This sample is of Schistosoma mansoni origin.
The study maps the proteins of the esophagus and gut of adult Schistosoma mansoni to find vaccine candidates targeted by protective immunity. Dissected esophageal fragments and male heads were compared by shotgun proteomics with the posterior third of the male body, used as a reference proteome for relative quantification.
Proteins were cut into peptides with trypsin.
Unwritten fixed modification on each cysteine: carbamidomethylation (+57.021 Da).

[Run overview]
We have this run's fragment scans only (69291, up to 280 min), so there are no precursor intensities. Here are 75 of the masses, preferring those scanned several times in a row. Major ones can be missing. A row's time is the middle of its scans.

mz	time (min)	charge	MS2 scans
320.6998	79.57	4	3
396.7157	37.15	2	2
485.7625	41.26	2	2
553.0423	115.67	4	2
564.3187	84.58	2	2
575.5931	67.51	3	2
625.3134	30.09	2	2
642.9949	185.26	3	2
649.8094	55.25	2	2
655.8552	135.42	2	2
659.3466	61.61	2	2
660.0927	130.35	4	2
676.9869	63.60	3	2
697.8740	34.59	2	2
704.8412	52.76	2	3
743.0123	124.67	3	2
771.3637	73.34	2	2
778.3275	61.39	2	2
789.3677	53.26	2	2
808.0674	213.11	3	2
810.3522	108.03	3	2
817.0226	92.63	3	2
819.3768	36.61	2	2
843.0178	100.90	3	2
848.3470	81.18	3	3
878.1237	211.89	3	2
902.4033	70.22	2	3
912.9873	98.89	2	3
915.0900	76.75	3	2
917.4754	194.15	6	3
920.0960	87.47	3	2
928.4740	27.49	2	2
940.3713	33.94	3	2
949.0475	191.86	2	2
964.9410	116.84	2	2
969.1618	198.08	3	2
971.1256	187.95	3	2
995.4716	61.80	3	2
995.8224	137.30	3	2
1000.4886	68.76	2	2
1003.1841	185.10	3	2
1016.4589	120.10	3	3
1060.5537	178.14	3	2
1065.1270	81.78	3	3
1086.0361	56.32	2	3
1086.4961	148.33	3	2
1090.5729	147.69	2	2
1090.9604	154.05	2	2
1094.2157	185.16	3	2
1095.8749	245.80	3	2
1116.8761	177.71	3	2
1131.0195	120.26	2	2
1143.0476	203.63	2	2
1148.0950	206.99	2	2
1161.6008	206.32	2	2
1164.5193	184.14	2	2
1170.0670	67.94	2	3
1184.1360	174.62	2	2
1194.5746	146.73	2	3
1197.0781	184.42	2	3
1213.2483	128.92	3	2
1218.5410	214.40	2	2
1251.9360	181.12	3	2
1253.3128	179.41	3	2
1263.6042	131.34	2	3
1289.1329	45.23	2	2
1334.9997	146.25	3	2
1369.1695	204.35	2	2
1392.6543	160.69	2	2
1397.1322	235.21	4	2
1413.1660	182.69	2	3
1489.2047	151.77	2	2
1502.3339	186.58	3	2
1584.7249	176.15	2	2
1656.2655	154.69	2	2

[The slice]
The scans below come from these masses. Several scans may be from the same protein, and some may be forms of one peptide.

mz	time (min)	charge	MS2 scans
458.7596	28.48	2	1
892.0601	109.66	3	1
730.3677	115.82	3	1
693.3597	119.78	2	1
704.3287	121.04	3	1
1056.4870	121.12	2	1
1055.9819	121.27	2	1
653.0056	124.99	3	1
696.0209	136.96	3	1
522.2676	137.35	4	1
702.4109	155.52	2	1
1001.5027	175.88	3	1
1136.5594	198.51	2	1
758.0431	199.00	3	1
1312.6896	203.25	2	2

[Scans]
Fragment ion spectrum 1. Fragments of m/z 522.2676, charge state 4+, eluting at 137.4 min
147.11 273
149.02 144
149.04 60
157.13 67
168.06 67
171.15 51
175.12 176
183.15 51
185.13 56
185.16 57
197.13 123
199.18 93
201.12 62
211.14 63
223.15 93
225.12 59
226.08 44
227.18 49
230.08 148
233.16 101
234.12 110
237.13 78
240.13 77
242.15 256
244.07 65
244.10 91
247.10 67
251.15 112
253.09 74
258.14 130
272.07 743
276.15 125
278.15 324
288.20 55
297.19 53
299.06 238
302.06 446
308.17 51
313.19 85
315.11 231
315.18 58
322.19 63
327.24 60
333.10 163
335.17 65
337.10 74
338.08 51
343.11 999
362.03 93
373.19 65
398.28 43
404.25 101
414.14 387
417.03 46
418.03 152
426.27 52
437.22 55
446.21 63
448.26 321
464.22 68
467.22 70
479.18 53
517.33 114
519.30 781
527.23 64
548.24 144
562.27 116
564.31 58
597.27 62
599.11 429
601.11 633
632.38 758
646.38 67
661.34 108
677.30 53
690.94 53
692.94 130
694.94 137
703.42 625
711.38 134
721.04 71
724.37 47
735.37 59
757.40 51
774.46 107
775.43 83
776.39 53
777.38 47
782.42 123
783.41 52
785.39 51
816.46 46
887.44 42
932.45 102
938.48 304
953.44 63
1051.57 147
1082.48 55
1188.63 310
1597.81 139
Assigned peaks:
147.11 y1 +K
276.15 y2 +E
404.25 y3 +K
517.33 y4 +L
646.38 y5 +E
938.48 y7 +YE
1051.57 y8 +I
1188.63 y9 +H
230.08 b3 +GGD
258.14 y2-H2O
315.18 y5-NH3++
757.40 y6-H2O
1597.81 y13-H2O
First choice: GGDQLQEAVHIYEELKEK
Reliability: 0.90
Alternatives: -
Protein: Coatomer subunit epsilon (G4VG55)

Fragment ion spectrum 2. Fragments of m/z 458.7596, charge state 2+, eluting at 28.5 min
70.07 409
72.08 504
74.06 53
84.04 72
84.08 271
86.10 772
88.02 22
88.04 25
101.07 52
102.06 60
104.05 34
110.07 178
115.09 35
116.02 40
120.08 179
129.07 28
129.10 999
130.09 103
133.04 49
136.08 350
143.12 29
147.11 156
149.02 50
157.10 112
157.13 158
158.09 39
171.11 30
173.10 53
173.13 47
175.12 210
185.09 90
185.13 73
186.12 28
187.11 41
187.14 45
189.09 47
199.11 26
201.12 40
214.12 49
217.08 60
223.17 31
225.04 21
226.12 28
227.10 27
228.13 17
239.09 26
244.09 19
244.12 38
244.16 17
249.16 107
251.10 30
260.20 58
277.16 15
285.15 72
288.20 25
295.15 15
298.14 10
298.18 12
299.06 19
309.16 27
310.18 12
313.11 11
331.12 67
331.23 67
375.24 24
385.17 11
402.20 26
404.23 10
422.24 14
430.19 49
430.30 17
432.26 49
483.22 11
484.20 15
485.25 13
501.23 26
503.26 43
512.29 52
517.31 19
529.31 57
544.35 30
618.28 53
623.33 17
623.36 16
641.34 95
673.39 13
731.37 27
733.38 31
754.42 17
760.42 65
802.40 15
Assigned peaks:
147.11 y1 +K
260.20 y2 +L
331.23 y3 +A
430.30 y4 +V
544.35 y5 +N
673.39 y6 +E
760.42 y7 +S
157.10 b2 +GV
130.09 y1-NH3
226.12 b3-H2O
129.10 a2
143.12 int VA-CO
157.13 int AL-CO
171.11 int VA
185.13 int AL
186.12 int NV-CO
187.11 int VS
189.09 int SE-CO
214.12 int NV
217.08 int SE
244.09 int EN
285.15 int NVA
313.11 int SEN-H2O
331.12 int SEN
430.19 int VSEN
72.08 imm. V
84.04 imm. E-H2O
84.08 imm. K-NH3
86.10 imm. L/I
102.06 imm. E
First choice: GVSENVALK
Reliability: 0.99
Alternatives: -
Protein: Coatomer subunit epsilon (G4VG55)

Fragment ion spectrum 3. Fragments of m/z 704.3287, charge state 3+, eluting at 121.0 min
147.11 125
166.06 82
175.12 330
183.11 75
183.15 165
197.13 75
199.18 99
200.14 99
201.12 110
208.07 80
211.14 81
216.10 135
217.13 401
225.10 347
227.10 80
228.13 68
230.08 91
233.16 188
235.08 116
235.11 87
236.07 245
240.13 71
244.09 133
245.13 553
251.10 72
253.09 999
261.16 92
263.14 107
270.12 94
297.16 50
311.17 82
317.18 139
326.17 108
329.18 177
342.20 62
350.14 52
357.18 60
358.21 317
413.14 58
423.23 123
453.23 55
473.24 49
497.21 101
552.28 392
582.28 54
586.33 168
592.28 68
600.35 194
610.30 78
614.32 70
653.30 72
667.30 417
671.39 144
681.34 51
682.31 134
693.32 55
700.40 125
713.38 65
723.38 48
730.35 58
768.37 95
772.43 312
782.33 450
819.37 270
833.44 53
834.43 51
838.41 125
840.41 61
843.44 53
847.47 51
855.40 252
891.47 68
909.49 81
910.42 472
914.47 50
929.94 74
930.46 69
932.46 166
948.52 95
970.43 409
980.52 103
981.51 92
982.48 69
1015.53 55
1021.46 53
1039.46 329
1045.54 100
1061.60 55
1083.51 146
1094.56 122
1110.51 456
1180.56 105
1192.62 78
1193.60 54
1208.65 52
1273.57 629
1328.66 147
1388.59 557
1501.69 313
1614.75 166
Assigned peaks:
175.12 y1 +R
423.23 y3 +FT
552.28 y4 +E
667.30 y5 +D
782.33 y6 +D
910.42 y7 +K
1039.46 y8 +E
1110.51 y9 +A
1273.57 y10 +Y
1388.59 y11 +D
1501.69 y12 +L
1614.75 y13 +L
929.94 y15++ +PF
253.09 b2 +DH
350.14 b3 +P
497.21 b4 +F
610.30 b5 +L
723.38 b6 +L
838.41 b7 +D
1021.46 y8-H2O
235.08 b2-H2O
592.28 b5-H2O
225.10 a2
217.13 int PF-CO
233.16 int FL-CO
235.11 int YA
245.13 int PF
261.16 int FL
311.17 int AEK-H2O
329.18 int AEK
342.20 int LLD
358.21 int PFL
586.33 int PFLLD
First choice: DHPFLLDYAEKDDEFTR
Reliability: 0.99
Alternatives: -
Protein: Coatomer subunit epsilon (G4VG55)

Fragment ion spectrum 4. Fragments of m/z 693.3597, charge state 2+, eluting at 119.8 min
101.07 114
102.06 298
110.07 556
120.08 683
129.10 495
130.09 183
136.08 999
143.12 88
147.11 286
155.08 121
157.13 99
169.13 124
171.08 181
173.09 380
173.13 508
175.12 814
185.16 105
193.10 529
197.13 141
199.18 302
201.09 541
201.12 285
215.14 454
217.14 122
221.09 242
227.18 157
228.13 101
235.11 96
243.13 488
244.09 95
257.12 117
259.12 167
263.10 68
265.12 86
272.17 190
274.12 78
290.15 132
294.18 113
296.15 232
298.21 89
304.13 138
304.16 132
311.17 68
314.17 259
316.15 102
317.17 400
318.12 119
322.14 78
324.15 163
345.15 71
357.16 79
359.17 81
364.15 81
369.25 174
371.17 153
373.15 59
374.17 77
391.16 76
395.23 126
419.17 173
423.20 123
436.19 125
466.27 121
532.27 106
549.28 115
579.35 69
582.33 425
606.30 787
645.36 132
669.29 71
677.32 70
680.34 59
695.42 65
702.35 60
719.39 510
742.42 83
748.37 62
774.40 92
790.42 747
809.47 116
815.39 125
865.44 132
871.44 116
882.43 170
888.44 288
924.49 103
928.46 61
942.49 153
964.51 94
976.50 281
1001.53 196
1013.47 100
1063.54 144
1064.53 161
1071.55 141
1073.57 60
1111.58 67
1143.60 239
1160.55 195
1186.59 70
Assigned peaks:
175.12 y1 +R
290.15 y2 +D
532.27 y4 +IE
645.36 y5 +L
774.40 y6 +E
888.44 y7 +N
1001.53 y8 +L
1143.60 y10 +AA
243.13 b2 +LE
314.17 b3 +A
215.14 a2
102.06 imm. E
First choice: LEAALNELIEDR
Reliability: 0.90
Alternatives: -
Protein: TMF_TATA_bd domain-containing protein (A0A3Q0KU06)
Probably co-isolated: GYTSWAIGLTCR [z=2] - b2 221.09, b3 322.14, y4 549.28, y5 606.30, y6 719.39, y7 790.42, y8 976.50

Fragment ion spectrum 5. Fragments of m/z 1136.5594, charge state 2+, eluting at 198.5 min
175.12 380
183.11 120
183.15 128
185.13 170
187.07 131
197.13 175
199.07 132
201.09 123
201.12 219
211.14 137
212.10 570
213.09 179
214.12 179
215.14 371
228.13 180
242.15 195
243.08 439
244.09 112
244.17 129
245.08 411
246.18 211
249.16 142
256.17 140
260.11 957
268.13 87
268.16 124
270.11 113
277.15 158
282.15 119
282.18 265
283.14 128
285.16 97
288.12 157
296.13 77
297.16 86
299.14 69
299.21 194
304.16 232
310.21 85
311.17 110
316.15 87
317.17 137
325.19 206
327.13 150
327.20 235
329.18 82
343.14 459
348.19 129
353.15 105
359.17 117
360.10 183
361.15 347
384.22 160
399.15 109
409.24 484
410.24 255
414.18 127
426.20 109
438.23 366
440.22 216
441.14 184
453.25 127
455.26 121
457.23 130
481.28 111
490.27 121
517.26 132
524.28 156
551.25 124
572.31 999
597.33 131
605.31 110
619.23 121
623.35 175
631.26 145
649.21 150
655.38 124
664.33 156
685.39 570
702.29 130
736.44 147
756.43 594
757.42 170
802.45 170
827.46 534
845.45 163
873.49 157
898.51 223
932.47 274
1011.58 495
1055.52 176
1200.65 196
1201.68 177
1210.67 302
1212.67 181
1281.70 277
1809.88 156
Assigned peaks:
246.18 y2 +VK
409.24 y3 +Y
572.31 y4 +Y
685.39 y5 +L
756.43 y6 +A
827.46 y7 +A
898.51 y8 +A
1011.58 y9 +L
1210.67 y11 +AQ
1281.70 y12 +A
260.11 b2 +MQ
361.15 b3 +T
597.33 y11-NH3++
243.08 b2-NH3
343.14 b3-H2O
414.18 b4-H2O
214.12 int AAA
256.17 int LAA
270.11 int TAD-H2O
288.12 int TAD
316.15 int DSL
327.20 int LAAA
348.19 int ALY
360.10 int DED
384.22 int LAAQ
426.20 int YYV
440.22 int LYY
First choice: MQTADEDSLAAQLAAALYYVK
Reliability: 0.99
Alternatives: -
Protein: Coatomer subunit epsilon (G4VG55)

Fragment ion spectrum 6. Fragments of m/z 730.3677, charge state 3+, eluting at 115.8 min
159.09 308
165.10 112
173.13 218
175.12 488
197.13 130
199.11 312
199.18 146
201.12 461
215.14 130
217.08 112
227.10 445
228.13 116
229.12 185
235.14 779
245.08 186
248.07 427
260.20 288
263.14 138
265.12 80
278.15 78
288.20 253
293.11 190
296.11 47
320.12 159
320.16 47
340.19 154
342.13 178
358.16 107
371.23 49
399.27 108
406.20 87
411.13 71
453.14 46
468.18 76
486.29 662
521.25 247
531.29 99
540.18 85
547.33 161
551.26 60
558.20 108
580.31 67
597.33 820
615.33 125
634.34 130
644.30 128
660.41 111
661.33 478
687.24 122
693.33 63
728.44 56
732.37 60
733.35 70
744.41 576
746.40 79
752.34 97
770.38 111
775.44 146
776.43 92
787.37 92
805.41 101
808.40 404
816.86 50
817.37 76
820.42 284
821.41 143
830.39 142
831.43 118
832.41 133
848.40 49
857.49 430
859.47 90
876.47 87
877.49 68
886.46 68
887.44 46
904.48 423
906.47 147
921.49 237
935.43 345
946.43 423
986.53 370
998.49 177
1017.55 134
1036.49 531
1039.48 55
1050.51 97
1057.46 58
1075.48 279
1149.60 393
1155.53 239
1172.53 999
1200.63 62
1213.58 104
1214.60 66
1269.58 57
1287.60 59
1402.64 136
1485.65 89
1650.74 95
Assigned peaks:
260.20 y2 +LK
486.29 y4 +PE
615.33 y5 +E
946.43 y8 +DTD
1075.48 y9 +E
1172.53 y10 +P
547.33 b5
660.41 b6 +L
775.44 b7 +D
904.48 b8 +E
1017.55 b9 +I
371.23 y3-H2O
597.33 y5-H2O
1057.46 y9-H2O
1155.53 y10-NH3
886.46 b8-H2O
887.44 b8-NH3
320.16 int YGV
340.19 int EIP
342.13 int PED
358.16 int LDE
558.20 int PEDTD
First choice: KYGVVLDEIPEDTDEPELK
Reliability: 0.99
Alternatives: -
Protein: Coatomer subunit epsilon (G4VG55)

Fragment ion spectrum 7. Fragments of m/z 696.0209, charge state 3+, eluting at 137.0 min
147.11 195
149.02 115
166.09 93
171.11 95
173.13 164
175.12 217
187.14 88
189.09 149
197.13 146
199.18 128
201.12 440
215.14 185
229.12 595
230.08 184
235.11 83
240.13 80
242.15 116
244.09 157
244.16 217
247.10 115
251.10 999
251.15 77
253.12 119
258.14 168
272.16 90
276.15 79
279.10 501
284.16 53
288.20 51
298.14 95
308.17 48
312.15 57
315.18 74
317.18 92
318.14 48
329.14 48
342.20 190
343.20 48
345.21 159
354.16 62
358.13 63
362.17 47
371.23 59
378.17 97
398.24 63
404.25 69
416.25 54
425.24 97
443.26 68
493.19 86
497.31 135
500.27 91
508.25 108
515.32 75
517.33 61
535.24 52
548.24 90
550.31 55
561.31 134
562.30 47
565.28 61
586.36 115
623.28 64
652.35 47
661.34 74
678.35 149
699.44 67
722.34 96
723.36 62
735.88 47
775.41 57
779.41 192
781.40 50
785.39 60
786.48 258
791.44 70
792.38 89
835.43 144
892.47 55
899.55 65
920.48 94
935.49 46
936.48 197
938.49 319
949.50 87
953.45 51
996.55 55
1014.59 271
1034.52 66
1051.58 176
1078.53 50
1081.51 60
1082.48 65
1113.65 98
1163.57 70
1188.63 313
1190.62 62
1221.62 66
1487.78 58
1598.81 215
Same neutral mass as scan 1, in a different charge state and at about the same time. Recurring here: that scan's b3, y1, y2, y3, y4, y7, y8 and y9.
Assigned peaks:
147.11 y1 +K
276.15 y2 +E
404.25 y3 +K
517.33 y4 +L
775.41 y6 +EE
938.49 y7 +Y
1051.58 y8 +I
1188.63 y9 +H
1487.78 y12 +EAV
230.08 b3 +GGD
358.13 b4 +Q
258.14 y2-H2O
315.18 y5-NH3++
920.48 y7-H2O
735.88 y12-NH3++
1598.81 y13-NH3
First choice: GGDQLQEAVHIYEELKEK
Reliability: 0.99
Alternatives: -
Protein: Coatomer subunit epsilon (G4VG55)

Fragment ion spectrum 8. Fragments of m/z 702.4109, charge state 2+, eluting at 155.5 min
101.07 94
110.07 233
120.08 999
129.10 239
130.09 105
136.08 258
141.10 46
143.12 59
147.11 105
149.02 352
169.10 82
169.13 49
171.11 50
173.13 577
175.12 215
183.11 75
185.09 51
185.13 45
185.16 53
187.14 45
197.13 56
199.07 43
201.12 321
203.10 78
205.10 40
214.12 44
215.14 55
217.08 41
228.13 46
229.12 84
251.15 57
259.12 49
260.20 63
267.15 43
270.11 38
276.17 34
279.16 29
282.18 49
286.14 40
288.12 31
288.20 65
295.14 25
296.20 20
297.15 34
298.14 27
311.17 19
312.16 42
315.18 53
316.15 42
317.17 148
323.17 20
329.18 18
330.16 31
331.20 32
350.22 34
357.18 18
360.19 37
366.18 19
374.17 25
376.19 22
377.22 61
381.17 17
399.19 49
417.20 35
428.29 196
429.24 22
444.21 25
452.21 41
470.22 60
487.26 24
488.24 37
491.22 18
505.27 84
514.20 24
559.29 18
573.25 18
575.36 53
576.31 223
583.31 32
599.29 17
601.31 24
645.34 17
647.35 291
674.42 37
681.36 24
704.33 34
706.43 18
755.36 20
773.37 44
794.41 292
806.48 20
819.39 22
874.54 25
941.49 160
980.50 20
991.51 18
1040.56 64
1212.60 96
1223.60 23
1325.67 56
Assigned peaks:
147.11 y1 +K
260.20 y2 +I
428.29 y4 +PA
575.36 y5 +F
674.42 y6 +V
874.54 y8 +SI
201.12 b2 +IS
129.10 y1-H2O
130.09 y1-NH3
183.11 b2-H2O
296.20 b3-H2O
173.13 a2
282.18 int PAI
298.14 int SLD-H2O
312.16 int LDT-H2O
316.15 int SLD
330.16 int LDT
417.20 int SLDT
120.08 imm. F
First choice: ISLDTSIVFPAIK
Reliability: 0.99
Alternatives: -
Protein: Transmembrane protein (G4LVB1)

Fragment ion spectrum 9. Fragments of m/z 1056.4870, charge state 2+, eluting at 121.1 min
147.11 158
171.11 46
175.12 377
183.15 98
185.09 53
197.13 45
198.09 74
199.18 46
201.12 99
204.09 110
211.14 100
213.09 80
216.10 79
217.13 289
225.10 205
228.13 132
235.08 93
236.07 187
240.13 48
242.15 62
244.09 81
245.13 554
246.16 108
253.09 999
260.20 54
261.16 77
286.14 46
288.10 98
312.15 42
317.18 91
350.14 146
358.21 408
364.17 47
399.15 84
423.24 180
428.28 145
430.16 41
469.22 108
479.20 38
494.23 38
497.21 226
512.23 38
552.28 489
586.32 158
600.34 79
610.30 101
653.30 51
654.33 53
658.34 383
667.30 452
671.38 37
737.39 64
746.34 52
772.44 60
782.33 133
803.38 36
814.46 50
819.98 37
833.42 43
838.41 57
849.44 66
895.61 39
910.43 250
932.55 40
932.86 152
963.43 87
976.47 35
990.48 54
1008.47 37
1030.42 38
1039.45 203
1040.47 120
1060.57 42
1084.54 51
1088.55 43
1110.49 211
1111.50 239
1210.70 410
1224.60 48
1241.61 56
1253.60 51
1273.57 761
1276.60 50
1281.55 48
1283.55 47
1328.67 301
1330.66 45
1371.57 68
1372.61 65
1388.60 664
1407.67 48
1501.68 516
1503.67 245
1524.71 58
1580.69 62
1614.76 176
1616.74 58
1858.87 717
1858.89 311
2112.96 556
Assigned peaks:
175.12 y1 +R
423.24 y3 +FT
552.28 y4 +E
667.30 y5 +D
782.33 y6 +D
910.43 y7 +K
1273.57 y10 +YAE
1388.60 y11 +D
1501.68 y12 +L
1614.76 y13 +L
1858.89 y15 +PF
253.09 b2 +DH
350.14 b3 +P
497.21 b4 +F
610.30 b5 +L
838.41 b7 +LD
1371.57 y11-NH3
235.08 b2-H2O
479.20 b4-H2O
225.10 a2
217.13 int PF-CO
245.13 int PF
261.16 int FL
358.21 int PFL
586.32 int PFLLD
First choice: DHPFLLDYAEKDDEFTR selected as M+1
Reliability: 0.99
Alternatives: -
Protein: Coatomer subunit epsilon (G4VG55)

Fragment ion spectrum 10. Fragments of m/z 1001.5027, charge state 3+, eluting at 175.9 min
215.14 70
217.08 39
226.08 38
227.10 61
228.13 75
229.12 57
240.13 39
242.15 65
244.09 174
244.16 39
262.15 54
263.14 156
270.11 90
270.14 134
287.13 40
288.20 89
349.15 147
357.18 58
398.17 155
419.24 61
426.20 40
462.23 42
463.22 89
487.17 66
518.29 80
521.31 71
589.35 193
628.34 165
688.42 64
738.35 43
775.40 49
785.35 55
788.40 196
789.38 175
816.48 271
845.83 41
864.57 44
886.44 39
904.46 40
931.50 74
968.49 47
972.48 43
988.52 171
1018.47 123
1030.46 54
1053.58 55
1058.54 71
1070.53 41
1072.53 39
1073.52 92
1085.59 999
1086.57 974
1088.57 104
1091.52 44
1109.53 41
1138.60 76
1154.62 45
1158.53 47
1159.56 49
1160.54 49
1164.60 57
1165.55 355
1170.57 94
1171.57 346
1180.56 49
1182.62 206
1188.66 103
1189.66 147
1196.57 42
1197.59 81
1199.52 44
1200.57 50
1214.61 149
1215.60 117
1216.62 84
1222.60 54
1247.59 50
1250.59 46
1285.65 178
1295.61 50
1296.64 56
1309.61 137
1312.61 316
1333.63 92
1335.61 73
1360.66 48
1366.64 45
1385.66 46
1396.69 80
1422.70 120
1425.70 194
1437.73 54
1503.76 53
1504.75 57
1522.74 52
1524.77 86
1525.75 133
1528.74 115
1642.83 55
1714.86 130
Assigned peaks: no assignments
First choice: none found

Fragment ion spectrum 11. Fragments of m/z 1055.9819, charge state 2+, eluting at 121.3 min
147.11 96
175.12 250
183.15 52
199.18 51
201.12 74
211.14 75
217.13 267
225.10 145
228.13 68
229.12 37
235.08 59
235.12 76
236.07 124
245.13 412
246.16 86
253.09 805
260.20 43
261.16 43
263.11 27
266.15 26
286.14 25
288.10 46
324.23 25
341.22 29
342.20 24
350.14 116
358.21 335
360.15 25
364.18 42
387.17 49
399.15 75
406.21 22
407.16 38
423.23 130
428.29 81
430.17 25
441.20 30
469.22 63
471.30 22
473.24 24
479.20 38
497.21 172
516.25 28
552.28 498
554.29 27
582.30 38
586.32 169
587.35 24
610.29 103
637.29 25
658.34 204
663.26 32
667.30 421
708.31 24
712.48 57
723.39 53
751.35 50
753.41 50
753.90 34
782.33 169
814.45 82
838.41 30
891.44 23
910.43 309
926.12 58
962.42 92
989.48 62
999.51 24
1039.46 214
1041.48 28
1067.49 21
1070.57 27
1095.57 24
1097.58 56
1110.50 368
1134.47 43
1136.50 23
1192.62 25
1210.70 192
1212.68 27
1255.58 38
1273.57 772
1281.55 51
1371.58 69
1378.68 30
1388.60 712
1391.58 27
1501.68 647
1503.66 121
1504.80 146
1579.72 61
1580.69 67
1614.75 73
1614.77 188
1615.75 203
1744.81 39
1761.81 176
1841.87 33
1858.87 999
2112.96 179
The same neutral mass as scan 3, in a different charge state and at about the same time. Recurring here: that scan's y6, y7, y8, y9, y10, y11, y12 and y13.
Assigned peaks:
175.12 y1 +R
423.23 y3 +FT
552.28 y4 +E
667.30 y5 +D
782.33 y6 +D
910.43 y7 +K
1039.46 y8 +E
1110.50 y9 +A
1273.57 y10 +Y
637.29 y10++
1388.60 y11 +D
1501.68 y12 +L
751.35 y12++
1614.77 y13 +L
1761.81 y14 +F
1858.87 y15 +P
253.09 b2 +DH
350.14 b3 +P
497.21 b4 +F
610.29 b5 +L
723.39 b6 +L
838.41 b7 +D
406.21 y3-NH3
1255.58 y10-H2O
1371.58 y11-NH3
1744.81 y14-NH3
1841.87 y15-NH3
989.48 y16-H2O++
235.08 b2-H2O
479.20 b4-H2O
225.10 a2
469.22 a4
582.30 a5
201.12 int LD-CO
217.13 int PF-CO
229.12 int LD
235.12 int HP
245.13 int PF
261.16 int FL
342.20 int LLD
358.21 int PFL
471.30 int PFLL
586.32 int PFLLD
First choice: DHPFLLDYAEKDDEFTR
Reliability: 0.90
Alternatives: -
Protein: Coatomer subunit epsilon (G4VG55)

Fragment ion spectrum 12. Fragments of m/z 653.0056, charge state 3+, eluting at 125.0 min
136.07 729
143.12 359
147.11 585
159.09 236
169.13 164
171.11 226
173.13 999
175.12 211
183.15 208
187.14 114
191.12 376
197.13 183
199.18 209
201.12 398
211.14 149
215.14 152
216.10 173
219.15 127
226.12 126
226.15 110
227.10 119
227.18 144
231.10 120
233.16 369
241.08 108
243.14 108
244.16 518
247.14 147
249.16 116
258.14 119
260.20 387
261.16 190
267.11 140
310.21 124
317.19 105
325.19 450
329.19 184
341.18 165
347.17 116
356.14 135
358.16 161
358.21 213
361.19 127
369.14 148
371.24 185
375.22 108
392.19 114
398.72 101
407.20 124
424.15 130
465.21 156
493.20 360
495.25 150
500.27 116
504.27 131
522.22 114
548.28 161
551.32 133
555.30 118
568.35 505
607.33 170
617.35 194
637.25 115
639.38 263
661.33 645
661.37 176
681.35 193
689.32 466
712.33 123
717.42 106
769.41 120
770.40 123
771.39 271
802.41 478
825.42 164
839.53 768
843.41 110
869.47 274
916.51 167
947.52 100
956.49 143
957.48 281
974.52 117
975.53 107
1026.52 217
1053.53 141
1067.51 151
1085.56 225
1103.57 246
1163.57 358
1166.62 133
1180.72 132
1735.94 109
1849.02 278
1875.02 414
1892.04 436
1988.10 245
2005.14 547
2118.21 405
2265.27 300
Assigned peaks:
147.11 y1 +K
260.20 y2 +L
681.35 y5 +YEE
341.18 y5++
1026.52 b10
1163.57 b11 +H
500.27 y4-H2O
226.12 b3-NH3
First choice: KGGDQLQEAVHIYEELK
Reliability: 0.90
Alternatives: -
Protein: Coatomer subunit epsilon (G4VG55)
Probably co-isolated: VAPEEHPVLLTEAPLNPK [z=3] - b2 171.11, y2 244.16, y3 358.21, y5 568.35, y6 639.38, y8 869.47

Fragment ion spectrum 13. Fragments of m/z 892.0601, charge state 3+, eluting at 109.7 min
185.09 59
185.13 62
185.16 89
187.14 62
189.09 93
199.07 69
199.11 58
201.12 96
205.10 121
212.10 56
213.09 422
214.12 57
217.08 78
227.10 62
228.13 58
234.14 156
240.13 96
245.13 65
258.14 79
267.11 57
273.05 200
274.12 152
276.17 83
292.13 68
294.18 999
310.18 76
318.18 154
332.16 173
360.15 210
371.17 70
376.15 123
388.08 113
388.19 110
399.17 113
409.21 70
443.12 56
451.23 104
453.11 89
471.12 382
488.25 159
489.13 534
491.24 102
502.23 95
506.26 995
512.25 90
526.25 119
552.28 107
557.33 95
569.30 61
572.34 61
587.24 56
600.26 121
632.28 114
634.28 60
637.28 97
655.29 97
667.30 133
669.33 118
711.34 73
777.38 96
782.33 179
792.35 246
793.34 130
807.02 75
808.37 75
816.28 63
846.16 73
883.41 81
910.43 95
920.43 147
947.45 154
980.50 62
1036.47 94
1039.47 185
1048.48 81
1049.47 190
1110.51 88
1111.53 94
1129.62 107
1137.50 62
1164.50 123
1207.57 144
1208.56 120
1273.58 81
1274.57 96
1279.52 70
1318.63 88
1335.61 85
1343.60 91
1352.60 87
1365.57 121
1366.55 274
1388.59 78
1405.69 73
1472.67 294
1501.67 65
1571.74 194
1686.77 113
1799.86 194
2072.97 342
Against scan 3, the neutral mass is about 563.19 Da heavier. Shared peaks include scan 3's y4, y5, y6, y7, y8, y9, y11 and y12. Moved by the same mass: that scan's b2 to 816.28 (b6 here).
Assigned peaks:
552.28 y4
667.30 y5 +D
782.33 y6 +D
910.43 y7 +K
1039.47 y8 +E
1110.51 y9 +A
1388.59 y11 +DY
1501.67 y12 +L
816.28 b6
587.24 b9++ +PFL
1111.53 y18-NH3++
First choice: DCCKDHPFLLDYAEKDDEFTR
Reliability: 0.90
Alternatives: -
Protein: Coatomer subunit epsilon (G4VG55)

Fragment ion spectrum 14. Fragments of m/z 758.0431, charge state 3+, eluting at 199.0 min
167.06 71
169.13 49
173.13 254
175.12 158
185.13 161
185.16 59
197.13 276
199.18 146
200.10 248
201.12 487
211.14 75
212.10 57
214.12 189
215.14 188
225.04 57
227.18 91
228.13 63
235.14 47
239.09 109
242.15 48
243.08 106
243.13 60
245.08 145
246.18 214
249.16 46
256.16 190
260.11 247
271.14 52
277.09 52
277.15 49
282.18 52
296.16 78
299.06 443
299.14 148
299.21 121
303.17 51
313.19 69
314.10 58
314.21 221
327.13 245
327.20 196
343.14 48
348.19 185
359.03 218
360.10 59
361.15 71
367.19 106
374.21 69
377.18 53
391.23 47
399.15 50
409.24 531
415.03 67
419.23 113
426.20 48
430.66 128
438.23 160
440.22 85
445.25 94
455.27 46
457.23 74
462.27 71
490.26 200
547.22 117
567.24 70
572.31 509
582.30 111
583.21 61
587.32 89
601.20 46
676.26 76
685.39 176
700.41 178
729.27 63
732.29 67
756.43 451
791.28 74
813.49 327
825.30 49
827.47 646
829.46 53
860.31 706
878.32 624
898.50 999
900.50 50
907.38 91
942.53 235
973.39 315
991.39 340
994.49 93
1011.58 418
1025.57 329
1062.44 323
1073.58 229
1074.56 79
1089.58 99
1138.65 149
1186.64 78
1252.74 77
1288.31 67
The same neutral mass as scan 5, in a different charge state and at about the same time. The peaks in common include that scan's y2, y3, y4, y5, y6, y7, y8 and y9.
Assigned peaks:
246.18 y2 +VK
409.24 y3 +Y
572.31 y4 +Y
685.39 y5 +L
756.43 y6 +A
827.47 y7 +A
898.50 y8 +A
1011.58 y9 +L
260.11 b2 +MQ
361.15 b3 +T
547.22 b5 +AD
676.26 b6 +E
791.28 b7 +D
878.32 b8 +S
991.39 b9 +L
1062.44 b10 +A
391.23 y3-H2O
243.08 b2-NH3
343.14 b3-H2O
860.31 b8-H2O
973.39 b9-H2O
173.13 int SL-CO
185.13 int LA
200.10 int AQ
201.12 int SL
214.12 int AAA
242.15 int QL
245.08 int DE
249.16 int LY-CO
256.16 int LAA
271.14 int AAQ
277.15 int LY
299.14 int YY-CO
313.19 int AQL
327.13 int YY
327.20 int LAAA
348.19 int ALY
360.10 int DED
419.23 int AALY
426.20 int YYV
440.22 int LYY
First choice: MQTADEDSLAAQLAAALYYVK
Reliability: 0.99
Alternatives: -
Protein: Coatomer subunit epsilon (G4VG55)

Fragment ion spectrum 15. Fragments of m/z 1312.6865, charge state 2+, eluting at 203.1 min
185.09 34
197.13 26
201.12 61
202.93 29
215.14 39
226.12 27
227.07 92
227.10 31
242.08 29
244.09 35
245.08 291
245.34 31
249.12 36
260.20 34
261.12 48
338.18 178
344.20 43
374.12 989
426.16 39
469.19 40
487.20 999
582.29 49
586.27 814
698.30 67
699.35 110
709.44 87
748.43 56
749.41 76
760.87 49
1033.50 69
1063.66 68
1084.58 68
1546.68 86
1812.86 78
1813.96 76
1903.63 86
Assigned peaks:
260.20 y2 +LK
709.44 y6
245.08 b2 +(+42.01)-SD
374.12 b3 +E
487.20 b4 +L
586.27 b5 +V
699.35 b6 +L
227.07 b2-H2O
469.19 b4-H2O
First choice: (+42.01)-SDELVLLDAQCAFILGQHQLALK
Reliability: 0.90
Alternatives: -
Protein: Coatomer subunit epsilon (G4VG55)

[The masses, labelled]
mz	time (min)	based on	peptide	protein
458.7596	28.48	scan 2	GVSENVALK	Coatomer subunit epsilon (G4VG55)
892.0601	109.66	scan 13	DCCKDHPFLLDYAEKDDEFTR	Coatomer subunit epsilon (G4VG55)
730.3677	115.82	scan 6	KYGVVLDEIPEDTDEPELK	Coatomer subunit epsilon (G4VG55)
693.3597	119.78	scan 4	LEAALNELIEDR	TMF_TATA_bd domain-containing protein (A0A3Q0KU06)
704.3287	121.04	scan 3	DHPFLLDYAEKDDEFTR	Coatomer subunit epsilon (G4VG55)
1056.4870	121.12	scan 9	DHPFLLDYAEKDDEFTR selected as M+1	Coatomer subunit epsilon (G4VG55)
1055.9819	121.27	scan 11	DHPFLLDYAEKDDEFTR	Coatomer subunit epsilon (G4VG55)
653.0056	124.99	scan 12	KGGDQLQEAVHIYEELK	Coatomer subunit epsilon (G4VG55)
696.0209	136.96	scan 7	GGDQLQEAVHIYEELKEK	Coatomer subunit epsilon (G4VG55)
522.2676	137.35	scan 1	GGDQLQEAVHIYEELKEK	Coatomer subunit epsilon (G4VG55)
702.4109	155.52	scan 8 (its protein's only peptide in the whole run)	ISLDTSIVFPAIK	Transmembrane protein (G4LVB1) (rests on one peptide)
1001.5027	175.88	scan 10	unlabelled	-
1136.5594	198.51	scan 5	MQTADEDSLAAQLAAALYYVK	Coatomer subunit epsilon (G4VG55)
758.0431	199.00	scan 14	MQTADEDSLAAQLAAALYYVK	Coatomer subunit epsilon (G4VG55)
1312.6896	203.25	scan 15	(+42.01)-SDELVLLDAQCAFILGQHQLALK	Coatomer subunit epsilon (G4VG55)

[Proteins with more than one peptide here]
- Scans 1, 2, 3, 5, 6, 7, 9, 11, 12, 13, 14 and 15: 8 peptides of Coatomer subunit epsilon (G4VG55). These scans cover residues 2-24, 53-71, 83-91, 160-199 and 267-287 of its 298 residues.